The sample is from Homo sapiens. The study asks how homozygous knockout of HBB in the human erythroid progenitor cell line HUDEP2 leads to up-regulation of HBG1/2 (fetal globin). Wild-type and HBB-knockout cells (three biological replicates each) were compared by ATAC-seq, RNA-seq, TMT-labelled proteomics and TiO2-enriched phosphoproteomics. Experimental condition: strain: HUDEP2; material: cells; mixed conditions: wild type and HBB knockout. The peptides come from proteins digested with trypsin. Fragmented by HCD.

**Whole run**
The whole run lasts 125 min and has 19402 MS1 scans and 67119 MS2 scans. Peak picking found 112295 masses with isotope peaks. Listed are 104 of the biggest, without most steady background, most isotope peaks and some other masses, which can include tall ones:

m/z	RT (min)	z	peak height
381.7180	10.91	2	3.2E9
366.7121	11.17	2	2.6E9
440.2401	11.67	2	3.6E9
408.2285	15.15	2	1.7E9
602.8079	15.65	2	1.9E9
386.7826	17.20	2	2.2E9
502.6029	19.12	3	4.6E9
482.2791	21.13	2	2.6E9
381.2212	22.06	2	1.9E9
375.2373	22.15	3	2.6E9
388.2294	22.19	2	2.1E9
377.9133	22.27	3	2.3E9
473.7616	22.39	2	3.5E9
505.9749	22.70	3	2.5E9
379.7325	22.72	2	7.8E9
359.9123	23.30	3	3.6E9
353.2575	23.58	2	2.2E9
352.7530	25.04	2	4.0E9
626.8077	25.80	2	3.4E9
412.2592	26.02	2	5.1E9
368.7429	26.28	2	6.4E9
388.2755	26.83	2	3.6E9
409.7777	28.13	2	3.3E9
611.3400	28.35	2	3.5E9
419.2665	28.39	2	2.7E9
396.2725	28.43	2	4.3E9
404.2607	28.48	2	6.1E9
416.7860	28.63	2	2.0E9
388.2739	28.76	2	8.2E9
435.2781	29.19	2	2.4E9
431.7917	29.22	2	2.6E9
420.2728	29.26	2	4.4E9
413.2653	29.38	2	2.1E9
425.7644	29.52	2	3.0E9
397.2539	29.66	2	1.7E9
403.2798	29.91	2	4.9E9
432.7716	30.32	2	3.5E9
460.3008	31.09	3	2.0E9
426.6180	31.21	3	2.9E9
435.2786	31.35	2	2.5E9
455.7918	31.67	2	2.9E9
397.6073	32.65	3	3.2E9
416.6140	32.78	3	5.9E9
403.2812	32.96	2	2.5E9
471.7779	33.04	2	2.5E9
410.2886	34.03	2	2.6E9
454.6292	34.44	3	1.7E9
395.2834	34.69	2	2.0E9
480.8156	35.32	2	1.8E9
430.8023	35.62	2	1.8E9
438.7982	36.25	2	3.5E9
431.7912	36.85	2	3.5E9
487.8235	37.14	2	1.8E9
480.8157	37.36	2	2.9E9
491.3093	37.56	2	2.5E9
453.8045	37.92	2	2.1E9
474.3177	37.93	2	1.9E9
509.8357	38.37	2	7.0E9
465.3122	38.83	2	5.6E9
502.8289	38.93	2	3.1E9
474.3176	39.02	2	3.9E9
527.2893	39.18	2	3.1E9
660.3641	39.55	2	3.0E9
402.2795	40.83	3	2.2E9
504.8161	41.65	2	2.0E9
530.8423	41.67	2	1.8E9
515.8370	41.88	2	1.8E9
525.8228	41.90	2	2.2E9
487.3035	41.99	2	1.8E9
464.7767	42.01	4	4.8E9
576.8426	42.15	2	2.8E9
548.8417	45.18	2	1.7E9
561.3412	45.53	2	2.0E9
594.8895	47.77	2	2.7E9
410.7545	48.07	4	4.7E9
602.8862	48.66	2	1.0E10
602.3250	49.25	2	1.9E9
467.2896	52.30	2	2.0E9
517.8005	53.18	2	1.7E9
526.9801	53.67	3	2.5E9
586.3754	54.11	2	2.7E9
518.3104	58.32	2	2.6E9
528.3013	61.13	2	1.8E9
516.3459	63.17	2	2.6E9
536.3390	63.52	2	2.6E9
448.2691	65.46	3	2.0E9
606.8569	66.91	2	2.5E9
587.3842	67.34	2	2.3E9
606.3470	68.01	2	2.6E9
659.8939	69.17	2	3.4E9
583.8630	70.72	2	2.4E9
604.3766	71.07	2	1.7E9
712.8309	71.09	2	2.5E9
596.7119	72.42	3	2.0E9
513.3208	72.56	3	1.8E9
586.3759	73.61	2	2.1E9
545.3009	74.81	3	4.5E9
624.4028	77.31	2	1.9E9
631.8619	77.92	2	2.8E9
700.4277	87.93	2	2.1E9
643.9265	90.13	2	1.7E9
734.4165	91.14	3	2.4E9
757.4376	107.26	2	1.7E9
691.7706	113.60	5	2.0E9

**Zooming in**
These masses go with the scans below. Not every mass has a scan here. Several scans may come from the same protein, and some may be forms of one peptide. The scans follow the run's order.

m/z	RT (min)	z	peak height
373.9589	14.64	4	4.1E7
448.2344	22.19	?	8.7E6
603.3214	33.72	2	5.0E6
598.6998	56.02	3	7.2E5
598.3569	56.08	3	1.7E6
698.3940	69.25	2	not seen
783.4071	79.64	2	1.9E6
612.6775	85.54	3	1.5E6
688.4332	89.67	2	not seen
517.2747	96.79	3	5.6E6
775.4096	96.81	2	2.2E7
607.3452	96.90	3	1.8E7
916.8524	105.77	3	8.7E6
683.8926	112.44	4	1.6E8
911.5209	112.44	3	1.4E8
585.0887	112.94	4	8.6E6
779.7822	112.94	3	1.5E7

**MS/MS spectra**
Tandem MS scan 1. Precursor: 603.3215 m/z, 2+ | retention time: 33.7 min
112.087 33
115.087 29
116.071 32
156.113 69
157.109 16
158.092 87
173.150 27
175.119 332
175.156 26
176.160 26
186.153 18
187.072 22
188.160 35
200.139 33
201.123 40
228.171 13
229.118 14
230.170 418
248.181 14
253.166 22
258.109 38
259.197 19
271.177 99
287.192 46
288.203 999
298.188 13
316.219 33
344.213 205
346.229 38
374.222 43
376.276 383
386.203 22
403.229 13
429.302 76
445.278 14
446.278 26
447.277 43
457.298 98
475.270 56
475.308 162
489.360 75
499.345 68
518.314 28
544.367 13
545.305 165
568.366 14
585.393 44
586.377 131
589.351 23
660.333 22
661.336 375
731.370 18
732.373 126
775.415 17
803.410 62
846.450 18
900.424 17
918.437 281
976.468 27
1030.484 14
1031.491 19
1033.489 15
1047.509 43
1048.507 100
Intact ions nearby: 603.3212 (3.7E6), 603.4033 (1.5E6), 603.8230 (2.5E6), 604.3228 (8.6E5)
Best candidate: (+229.16)-GSTADAADLR - confident, 99%
Peak labels:
112.09 → imm R-NH3
157.11 → y1-H2O
158.09 → y1-NH3
175.12 → y1
187.07 → internal-AD
201.12 → internal-DL-CO
229.12 → internal-DL
230.17 → cleaved tag
258.11 → internal-ADA
259.20 → a1
271.18 → y2-NH3
287.19 → b1
288.20 → y2
346.23 → a2
374.22 → b2
386.20 → y3-NH3
403.23 → y3
447.28 → a3
475.27 → b3
545.31 → y5
660.33 → y6
661.34 → b5
731.37 → y7
732.37 → b6
775.42 → a7
803.41 → b7
900.42 → b8-H2O
918.44 → b8

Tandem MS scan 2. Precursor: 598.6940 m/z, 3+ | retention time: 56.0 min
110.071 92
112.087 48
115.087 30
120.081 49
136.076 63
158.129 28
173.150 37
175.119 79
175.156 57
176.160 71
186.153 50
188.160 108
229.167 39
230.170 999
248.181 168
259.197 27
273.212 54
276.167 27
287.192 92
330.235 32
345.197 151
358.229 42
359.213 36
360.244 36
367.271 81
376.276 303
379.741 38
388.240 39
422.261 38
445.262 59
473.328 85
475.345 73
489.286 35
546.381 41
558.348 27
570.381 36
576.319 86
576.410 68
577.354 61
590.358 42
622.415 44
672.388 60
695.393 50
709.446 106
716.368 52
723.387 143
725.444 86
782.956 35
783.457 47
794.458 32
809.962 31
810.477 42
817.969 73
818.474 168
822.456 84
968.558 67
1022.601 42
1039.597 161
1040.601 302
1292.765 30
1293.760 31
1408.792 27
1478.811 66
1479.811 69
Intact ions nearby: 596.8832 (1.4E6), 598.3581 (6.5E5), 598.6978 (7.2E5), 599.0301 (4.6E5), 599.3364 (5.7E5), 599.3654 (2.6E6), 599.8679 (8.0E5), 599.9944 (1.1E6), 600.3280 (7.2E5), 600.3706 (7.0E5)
Best candidate: [+229.1629]-GASLNVC[+71.0371]DK[+229.1629]K[+229.1629] as its M+1 isotope - fairly confident, 90%
Peak labels:
230.17 → cleaved tag
259.20 → a1
287.19 → b1
330.24 → a2
358.23 → b2
367.27 → y2^2
376.28 → y1
445.26 → b3
558.35 → b4
672.39 → b5
1022.60 → y4

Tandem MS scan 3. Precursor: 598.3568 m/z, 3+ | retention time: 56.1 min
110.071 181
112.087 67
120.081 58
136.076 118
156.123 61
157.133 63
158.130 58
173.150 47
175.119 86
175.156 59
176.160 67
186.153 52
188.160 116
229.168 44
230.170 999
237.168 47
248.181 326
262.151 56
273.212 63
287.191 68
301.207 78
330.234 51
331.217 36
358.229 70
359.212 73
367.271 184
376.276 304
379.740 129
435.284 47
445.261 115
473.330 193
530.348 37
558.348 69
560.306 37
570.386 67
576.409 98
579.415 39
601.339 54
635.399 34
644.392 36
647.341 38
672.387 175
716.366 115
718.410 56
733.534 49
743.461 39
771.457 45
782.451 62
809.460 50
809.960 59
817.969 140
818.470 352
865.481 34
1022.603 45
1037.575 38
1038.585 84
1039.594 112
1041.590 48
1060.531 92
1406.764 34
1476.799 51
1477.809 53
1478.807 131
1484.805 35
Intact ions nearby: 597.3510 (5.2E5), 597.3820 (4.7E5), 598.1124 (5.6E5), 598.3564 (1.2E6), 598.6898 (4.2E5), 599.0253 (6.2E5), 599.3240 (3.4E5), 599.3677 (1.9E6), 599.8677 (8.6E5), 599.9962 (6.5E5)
Best candidate: [+229.1629]-GASLNVC[+71.0371]DK[+229.1629]K[+229.1629] - fairly confident, 90%
Peak labels:
230.17 → cleaved tag
287.19 → b1
330.23 → a2
358.23 → b2
367.27 → y2^2
376.28 → y1
445.26 → b3
530.35 → a4
558.35 → b4
644.39 → a5
647.34 → internal-C[+71.0371]DK[+229.1629]
672.39 → b5
733.53 → y2
743.46 → a6
771.46 → b6
1022.60 → y4
1060.53 → b8

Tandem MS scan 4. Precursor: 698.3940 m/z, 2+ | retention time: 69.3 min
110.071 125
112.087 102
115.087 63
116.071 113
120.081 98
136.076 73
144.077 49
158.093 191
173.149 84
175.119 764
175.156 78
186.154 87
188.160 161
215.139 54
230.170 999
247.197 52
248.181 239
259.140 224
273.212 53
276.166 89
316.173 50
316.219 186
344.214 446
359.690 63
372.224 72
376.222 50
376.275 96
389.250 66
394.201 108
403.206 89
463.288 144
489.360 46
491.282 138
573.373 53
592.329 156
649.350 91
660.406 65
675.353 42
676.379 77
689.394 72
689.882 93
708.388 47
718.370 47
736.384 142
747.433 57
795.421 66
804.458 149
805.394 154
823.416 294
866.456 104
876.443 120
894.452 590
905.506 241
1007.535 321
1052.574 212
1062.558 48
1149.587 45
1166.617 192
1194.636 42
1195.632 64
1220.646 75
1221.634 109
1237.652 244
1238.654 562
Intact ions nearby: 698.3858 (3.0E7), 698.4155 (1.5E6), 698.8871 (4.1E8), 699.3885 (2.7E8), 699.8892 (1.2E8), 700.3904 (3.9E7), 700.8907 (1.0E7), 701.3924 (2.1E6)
Best candidate: (+229.16)-NFTGSSALLTR - confident, 99%
Peak labels:
112.09 → imm R-NH3
120.08 → imm F
158.09 → y1-NH3
175.12 → y1
215.14 → internal-LT
230.17 → cleaved tag
259.14 → y2-NH3
276.17 → y2
316.22 → a1
344.21 → b1
372.22 → y3-NH3
389.25 → y3
463.29 → a2
491.28 → b2
573.37 → y5
592.33 → b3
649.35 → b4
660.41 → y6
689.39 → precursor-H2O^2
689.88 → precursor-NH3^2
708.39 → a5
718.37 → b5-H2O
736.38 → b5
747.43 → y7
795.42 → a6
804.46 → y8
823.42 → b6
866.46 → a7
876.44 → b7-H2O
894.45 → b7
905.51 → y9
1007.54 → b8
1052.57 → y10

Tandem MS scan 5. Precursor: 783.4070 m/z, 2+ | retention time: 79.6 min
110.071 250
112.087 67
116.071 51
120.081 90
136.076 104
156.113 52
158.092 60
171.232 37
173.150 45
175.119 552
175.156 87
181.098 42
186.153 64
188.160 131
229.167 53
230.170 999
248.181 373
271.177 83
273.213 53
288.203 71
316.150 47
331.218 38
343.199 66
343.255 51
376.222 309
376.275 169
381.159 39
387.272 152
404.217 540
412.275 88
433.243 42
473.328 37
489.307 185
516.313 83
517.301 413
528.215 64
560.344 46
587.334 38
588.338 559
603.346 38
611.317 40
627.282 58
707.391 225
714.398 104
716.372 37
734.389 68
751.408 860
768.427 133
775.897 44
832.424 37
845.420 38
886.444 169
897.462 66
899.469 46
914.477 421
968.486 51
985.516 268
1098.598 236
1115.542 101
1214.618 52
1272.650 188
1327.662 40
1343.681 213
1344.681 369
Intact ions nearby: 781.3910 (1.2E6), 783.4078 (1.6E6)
Best candidate: [+229.1629]-C[+71.0371]LAPM[+15.9949]MSEVIR - fairly confident, 90%
Peak labels:
112.09 → imm R-NH3
158.09 → y1-NH3
175.12 → y1
230.17 → cleaved tag
271.18 → y2-NH3
288.20 → y2
316.15 → internal-SEV
376.22 → a1
387.27 → y3
404.22 → b1
489.31 → a2
516.31 → y4
517.30 → b2
560.34 → a3
588.34 → b3
603.35 → y5
716.37 → y6-H2O
734.39 → y6
751.41 → precursor-CH4SO^2
768.43 → b5-CH4SO
832.42 → b5
899.47 → b6-CH4SO
914.48 → y8-CH4SO
985.52 → y9-CH4SO
1098.60 → y10-CH4SO
1115.54 → b8-CH4SO
1214.62 → b9-CH4SO

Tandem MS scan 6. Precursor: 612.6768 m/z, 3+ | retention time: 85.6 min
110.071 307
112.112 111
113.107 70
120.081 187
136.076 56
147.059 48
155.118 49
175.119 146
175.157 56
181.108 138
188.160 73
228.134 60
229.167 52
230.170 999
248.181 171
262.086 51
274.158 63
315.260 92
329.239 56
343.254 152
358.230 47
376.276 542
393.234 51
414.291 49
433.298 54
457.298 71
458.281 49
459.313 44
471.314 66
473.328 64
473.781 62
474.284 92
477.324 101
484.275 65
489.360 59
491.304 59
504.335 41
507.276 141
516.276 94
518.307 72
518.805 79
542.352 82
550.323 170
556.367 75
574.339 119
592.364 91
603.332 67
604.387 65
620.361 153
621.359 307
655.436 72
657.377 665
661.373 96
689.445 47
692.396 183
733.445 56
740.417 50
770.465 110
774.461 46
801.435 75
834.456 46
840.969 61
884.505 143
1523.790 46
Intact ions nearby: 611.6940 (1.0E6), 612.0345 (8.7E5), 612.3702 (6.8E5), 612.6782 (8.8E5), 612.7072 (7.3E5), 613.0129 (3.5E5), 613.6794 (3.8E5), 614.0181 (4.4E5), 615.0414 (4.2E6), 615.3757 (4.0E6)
Best candidate: [+229.1629]-IAGADINM[+15.9949]LAAC[+71.0371]K[+229.1629] - fairly confident, 90%
Peak labels:
230.17 → cleaved tag
315.26 → a1
343.25 → b1
376.28 → y1
414.29 → b2
471.31 → b3
542.35 → b4
550.32 → y2
621.36 → y3
657.38 → b5
692.40 → y4
770.47 → b6
884.51 → b7

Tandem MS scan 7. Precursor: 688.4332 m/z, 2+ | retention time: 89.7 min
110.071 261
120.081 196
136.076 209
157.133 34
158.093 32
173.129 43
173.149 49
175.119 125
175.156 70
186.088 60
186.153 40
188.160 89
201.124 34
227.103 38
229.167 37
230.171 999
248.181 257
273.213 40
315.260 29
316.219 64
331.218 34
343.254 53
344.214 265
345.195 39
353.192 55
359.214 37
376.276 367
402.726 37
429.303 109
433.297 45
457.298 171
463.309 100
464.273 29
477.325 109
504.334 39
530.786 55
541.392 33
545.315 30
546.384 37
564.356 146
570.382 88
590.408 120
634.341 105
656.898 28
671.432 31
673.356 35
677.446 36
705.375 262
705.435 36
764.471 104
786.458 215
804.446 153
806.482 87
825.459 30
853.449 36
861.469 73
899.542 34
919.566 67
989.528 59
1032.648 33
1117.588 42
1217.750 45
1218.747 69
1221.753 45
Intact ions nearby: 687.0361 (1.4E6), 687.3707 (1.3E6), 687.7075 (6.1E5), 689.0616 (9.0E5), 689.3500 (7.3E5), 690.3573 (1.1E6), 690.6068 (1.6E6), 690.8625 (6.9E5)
Best candidate: (+229.16)-LSIQDITK(+229.16) - leaning, 70%; else other - doubtful, 30%
Peak labels:
230.17 → cleaved tag
315.26 → a1
343.25 → b1
344.21 → y4-H2O^2
376.28 → y1
477.33 → y2
590.41 → y3
671.43 → b4
705.44 → y4
786.46 → b5
899.54 → b6
Likely also present: (+229.16)-FQEAVGQAGAISITSK(+229.16) (3+), giving y2 463.31, y3 564.36, b3 634.34, y4 677.45, b4 705.38, y5 764.47, b5 804.45, b6 861.47, b7 989.53, b9 1117.59

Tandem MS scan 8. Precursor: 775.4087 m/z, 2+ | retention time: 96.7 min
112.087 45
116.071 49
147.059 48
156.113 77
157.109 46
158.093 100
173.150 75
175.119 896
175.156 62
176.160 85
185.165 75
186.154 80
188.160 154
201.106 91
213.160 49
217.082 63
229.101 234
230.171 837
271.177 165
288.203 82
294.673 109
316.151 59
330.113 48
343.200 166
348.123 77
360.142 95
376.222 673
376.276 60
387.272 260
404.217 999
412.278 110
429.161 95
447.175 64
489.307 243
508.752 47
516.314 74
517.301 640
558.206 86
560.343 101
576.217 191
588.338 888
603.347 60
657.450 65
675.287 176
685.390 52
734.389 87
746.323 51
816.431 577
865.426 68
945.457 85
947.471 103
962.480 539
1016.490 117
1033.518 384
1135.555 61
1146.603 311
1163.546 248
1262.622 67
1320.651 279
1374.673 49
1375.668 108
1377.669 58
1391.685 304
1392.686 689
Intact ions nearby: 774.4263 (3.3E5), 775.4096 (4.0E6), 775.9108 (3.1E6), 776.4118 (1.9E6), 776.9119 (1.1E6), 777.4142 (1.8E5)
Compared with scan 5, this peptide measures about 16.00 Da lighter. Recurring here: scan 5's b2, b3, y1, y2, y3, y4, y5 and y6. Shifted by that mass: that scan's b5 to 816.43.
Best candidate: [+229.1629]-C[+71.0371]LAPMMSEVIR - fairly confident, 90%
Peak labels:
112.09 → imm R-NH3
157.11 → y1-H2O
158.09 → y1-NH3
175.12 → y1
185.17 → internal-VI-CO
201.11 → internal-PM-CO
213.16 → internal-VI
217.08 → internal-SE
229.10 → internal-PM
230.17 → cleaved tag
271.18 → y2-NH3
288.20 → y2
316.15 → internal-SEV
330.11 → internal-MSE-H2O
348.12 → internal-MSE
360.14 → internal-PMM
376.22 → a1
387.27 → y3
404.22 → b1
447.18 → internal-PMMS
489.31 → a2
508.75 → y9-NH3^2
516.31 → y4
517.30 → b2
560.34 → a3
576.22 → internal-PMMSE
588.34 → b3
603.35 → y5
675.29 → internal-PMMSEV
685.39 → b4
734.39 → y6
816.43 → b5
865.43 → y7
945.46 → y8-NH3
947.47 → b6
962.48 → y8
1016.49 → b7-H2O
1033.52 → y9
1135.56 → a8
1146.60 → y10
1163.55 → b8
1262.62 → b9

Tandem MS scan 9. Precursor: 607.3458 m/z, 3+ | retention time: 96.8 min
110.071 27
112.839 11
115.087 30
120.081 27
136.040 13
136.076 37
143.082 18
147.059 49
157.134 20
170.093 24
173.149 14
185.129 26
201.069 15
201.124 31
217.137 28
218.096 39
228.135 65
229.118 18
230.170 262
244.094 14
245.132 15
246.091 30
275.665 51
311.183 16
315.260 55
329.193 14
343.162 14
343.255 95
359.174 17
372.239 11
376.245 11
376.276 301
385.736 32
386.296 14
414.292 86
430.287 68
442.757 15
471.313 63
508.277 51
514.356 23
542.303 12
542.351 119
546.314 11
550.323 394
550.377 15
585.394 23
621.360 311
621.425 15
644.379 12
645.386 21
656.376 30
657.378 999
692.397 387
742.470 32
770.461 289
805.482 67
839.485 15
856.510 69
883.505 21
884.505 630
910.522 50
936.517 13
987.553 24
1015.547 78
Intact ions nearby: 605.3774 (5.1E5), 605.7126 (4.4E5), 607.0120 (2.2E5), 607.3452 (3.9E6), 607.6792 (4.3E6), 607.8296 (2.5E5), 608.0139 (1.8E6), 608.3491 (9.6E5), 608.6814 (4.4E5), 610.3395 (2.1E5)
Relative to scan 6, the neutral mass is about 15.99 Da lighter. The peaks in common include scan 6's b4, b5, b6, b7, y1, y2, y3 and y4.
Best candidate: [+229.1629]-IAGADINMLAAC[+71.0371]K[+229.1629] - fairly confident, 90%
Peak labels:
115.09 → internal-AA-CO
143.08 → internal-AA
157.13 → internal-LA-CO
185.13 → internal-LA
201.12 → internal-DI-CO
217.14 → internal-ML-CO
218.10 → internal-NM-CO
228.14 → internal-IN
229.12 → internal-DI
230.17 → cleaved tag
244.09 → internal-GAD
245.13 → internal-ML
246.09 → internal-NM
275.67 → y2^2
311.18 → y3^2
315.26 → a1
343.16 → internal-DIN
343.26 → b1
359.17 → internal-INM
376.28 → y1
386.30 → a2
414.29 → b2
471.31 → b3
514.36 → a4
542.35 → b4
550.32 → y2
621.36 → y3
657.38 → b5
692.40 → y4
742.47 → a6
770.46 → b6
805.48 → y5
856.51 → a7
884.51 → b7
936.52 → y6
987.55 → a8
1015.55 → b8

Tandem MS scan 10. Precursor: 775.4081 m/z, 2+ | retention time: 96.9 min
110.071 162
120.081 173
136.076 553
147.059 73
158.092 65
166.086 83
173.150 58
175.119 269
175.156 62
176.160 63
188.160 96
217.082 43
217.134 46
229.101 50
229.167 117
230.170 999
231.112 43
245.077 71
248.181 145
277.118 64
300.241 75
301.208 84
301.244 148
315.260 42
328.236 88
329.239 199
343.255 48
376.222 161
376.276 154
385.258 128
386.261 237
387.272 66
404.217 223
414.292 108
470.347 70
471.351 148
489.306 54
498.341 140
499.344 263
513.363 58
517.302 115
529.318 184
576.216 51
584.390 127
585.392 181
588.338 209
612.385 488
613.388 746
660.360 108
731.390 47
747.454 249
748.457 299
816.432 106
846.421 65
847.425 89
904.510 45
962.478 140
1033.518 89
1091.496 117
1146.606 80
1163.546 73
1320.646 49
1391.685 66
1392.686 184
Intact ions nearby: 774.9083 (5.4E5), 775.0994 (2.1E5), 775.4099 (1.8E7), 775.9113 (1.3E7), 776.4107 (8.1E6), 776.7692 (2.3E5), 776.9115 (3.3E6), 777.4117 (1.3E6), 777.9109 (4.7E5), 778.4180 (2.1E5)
The same precursor as scan 8 and at about the same time. Recurring here: scan 8's b3, b5, b8, y1, y3, y8, y9 and y10.
Best candidate: [+229.1629]-C[+71.0371]LAPMMSEVIR - fairly confident, 90%
Peak labels:
158.09 → y1-NH3
175.12 → y1
230.17 → cleaved tag
376.22 → a1
387.27 → y3
404.22 → b1
489.31 → a2
517.30 → b2
588.34 → b3
816.43 → b5
847.43 → y7-H2O
962.48 → y8
1033.52 → y9
1146.61 → y10
1163.55 → b8

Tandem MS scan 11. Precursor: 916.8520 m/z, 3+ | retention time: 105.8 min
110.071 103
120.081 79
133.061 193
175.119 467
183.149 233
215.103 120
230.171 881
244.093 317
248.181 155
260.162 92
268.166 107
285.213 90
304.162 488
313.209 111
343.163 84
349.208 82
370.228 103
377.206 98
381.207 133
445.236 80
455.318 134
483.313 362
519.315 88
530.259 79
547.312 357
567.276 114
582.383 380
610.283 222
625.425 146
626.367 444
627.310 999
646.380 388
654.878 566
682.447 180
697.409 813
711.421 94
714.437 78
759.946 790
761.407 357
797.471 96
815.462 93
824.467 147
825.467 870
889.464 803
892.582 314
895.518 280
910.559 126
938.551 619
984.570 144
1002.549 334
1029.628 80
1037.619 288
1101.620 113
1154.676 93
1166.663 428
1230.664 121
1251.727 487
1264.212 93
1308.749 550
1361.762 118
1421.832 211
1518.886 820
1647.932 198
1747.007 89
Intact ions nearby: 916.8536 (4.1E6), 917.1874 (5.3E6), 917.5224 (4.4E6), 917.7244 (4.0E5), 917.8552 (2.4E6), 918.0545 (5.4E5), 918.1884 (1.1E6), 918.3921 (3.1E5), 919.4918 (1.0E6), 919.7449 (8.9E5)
Best candidate: (+229.16)-M(+15.99)GLVDQLVEPLGPGLK(+229.16)PPEER - confident, 99%
Peak labels:
175.12 → y1
215.10 → internal-VD
230.17 → cleaved tag
244.09 → internal-DQ
268.17 → internal-PLG
304.16 → y2
343.16 → internal-VDQ
349.21 → a1
370.23 → b2-CH4SO
377.21 → b1
455.32 → internal-K(+229.16)P
483.31 → b3-CH4SO
519.32 → a3
530.26 → y4
547.31 → b3
582.38 → b4-CH4SO
610.28 → y5-NH3
625.43 → internal-PGLK(+229.16)
626.37 → y9^2
627.31 → y5
646.38 → b4
654.88 → y10^2
697.41 → b5-CH4SO
711.42 → y11^2
759.95 → y12^2
761.41 → b5
815.46 → y13-H2O^2
824.47 → y13^2
825.47 → b6-CH4SO
889.46 → b6
895.52 → precursor-CH4SO^3
938.55 → b7-CH4SO
984.57 → y6
1002.55 → b7
1037.62 → b8-CH4SO
1101.62 → b8
1154.68 → y8
1166.66 → b9-CH4SO
1230.66 → b9
1251.73 → y9
1308.75 → y10
1421.83 → y11
1518.89 → y12
1647.93 → y13
1747.01 → y14

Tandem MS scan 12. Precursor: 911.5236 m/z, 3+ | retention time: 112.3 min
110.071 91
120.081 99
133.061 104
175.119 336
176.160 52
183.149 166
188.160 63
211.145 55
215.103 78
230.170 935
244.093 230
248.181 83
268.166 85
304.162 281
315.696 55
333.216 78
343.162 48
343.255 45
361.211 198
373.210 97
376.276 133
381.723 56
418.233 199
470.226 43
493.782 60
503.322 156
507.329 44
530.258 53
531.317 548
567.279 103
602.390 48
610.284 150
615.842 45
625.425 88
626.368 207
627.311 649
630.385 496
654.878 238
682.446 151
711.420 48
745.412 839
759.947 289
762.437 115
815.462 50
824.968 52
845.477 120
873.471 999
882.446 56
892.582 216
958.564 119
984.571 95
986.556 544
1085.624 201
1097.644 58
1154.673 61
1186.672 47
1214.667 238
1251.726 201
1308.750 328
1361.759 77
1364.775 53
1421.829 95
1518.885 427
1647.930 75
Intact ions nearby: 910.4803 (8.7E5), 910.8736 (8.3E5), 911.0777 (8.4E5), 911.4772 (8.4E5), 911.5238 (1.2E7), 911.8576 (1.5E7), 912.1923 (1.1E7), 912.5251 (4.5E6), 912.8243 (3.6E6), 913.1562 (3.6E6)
Compared with scan 11, the neutral mass is about 15.99 Da lighter. The peaks in common include scan 11's y9^2, y10, y10^2, y11, y11^2, y12, y12^2 and y13. Moved by the same mass: that scan's b1 to 361.21, b3 to 531.32, b4 to 630.39, b5 to 745.41, b6 to 873.47.
Best candidate: (+229.16)-MGLVDQLVEPLGPGLK(+229.16)PPEER - confident, 99%
Peak labels:
175.12 → y1
183.15 → internal-PL-CO
211.15 → internal-PL
215.10 → internal-VD
230.17 → cleaved tag
244.09 → internal-DQ
268.17 → internal-PLG
304.16 → y2
333.22 → a1
343.16 → internal-VDQ
361.21 → b1
418.23 → b2
503.32 → a3
530.26 → y4
531.32 → b3
602.39 → a4
610.28 → y5-NH3
625.43 → internal-PGLK(+229.16)
626.37 → y9^2
627.31 → y5
630.39 → b4
654.88 → y10^2
711.42 → y11^2
745.41 → b5
759.95 → y12^2
815.46 → y13-H2O^2
845.48 → a6
873.47 → b6
958.56 → a7
984.57 → y6
986.56 → b7
1085.62 → b8
1097.64 → y7
1154.67 → y8
1186.67 → y20^2
1214.67 → b9
1251.73 → y9
1308.75 → y10
1421.83 → y11
1518.89 → y12
1647.93 → y13

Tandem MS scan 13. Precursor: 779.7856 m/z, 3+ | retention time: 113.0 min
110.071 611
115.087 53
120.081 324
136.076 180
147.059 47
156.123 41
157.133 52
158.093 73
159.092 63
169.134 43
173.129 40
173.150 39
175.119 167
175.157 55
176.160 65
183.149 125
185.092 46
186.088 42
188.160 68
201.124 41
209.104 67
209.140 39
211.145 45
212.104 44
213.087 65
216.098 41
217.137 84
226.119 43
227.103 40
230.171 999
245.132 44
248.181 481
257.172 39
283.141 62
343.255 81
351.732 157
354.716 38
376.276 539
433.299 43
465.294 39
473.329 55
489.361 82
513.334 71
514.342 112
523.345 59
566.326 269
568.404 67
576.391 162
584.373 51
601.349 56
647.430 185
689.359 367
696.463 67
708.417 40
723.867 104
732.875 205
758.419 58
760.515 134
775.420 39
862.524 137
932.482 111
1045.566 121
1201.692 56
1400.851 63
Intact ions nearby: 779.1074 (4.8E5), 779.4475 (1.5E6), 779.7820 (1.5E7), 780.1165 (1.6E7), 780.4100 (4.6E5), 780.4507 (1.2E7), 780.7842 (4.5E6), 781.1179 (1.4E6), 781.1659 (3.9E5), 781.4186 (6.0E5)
Best candidate: (+229.16)-K(+229.16)DLNSDMDSILASLK(+229.16) - confident, 99%
Peak labels:
230.17 → cleaved tag
351.73 → b2^2
376.28 → y1
465.29 → b4^2
489.36 → y2
566.33 → b6^2
576.39 → y3
647.43 → y4
689.36 → b8^2
723.87 → b9-H2O^2
732.88 → b9^2
760.52 → y5

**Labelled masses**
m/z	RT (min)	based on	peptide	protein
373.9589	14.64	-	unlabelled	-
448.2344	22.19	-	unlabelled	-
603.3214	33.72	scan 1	(+229.16)-GSTADAADLR	ANKRD52
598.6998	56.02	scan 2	[+229.1629]-GASLNVC[+71.0371]DK[+229.1629]K[+229.1629] as its M+1 isotope	ANKRD52
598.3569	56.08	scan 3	[+229.1629]-GASLNVC[+71.0371]DK[+229.1629]K[+229.1629]	ANKRD52
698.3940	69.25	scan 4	(+229.16)-NFTGSSALLTR	HADHA
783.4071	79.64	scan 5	[+229.1629]-C[+71.0371]LAPM[+15.9949]MSEVIR	HADHA
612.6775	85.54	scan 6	[+229.1629]-IAGADINM[+15.9949]LAAC[+71.0371]K[+229.1629]	HADHA
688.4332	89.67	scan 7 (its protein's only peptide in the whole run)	(+229.16)-LSIQDITK(+229.16) (uncertain)	IDO2, if the peptide is right (rests on one peptide)
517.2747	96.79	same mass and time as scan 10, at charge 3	[+229.1629]-C[+71.0371]LAPMMSEVIR	HADHA
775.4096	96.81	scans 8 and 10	[+229.1629]-C[+71.0371]LAPMMSEVIR	HADHA
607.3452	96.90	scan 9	[+229.1629]-IAGADINMLAAC[+71.0371]K[+229.1629]	HADHA
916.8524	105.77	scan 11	(+229.16)-M(+15.99)GLVDQLVEPLGPGLK(+229.16)PPEER	HADHA
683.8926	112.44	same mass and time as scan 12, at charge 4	(+229.16)-MGLVDQLVEPLGPGLK(+229.16)PPEER	HADHA
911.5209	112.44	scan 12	(+229.16)-MGLVDQLVEPLGPGLK(+229.16)PPEER	HADHA
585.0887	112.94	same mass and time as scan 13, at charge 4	(+229.16)-K(+229.16)DLNSDMDSILASLK(+229.16)	HADHA
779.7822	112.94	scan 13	(+229.16)-K(+229.16)DLNSDMDSILASLK(+229.16)	HADHA

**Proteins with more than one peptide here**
- Scans 1, 2 and 3: 2 peptides of Serine/threonine-protein phosphatase 6 regulatory ankyrin repeat subunit C (ANKRD52, Q8NB46). These scans cover residues 163-172 and 711-720 of its 1076 residues.
- Scans 4, 5, 6, 8, 9, 10, 11, 12 and 13: 5 peptides of Trifunctional enzyme subunit alpha, mitochondrial (HADHA, P40939). These scans cover residues 28-38, 99-111, 215-235, 550-560 and 646-660 of its 763 residues.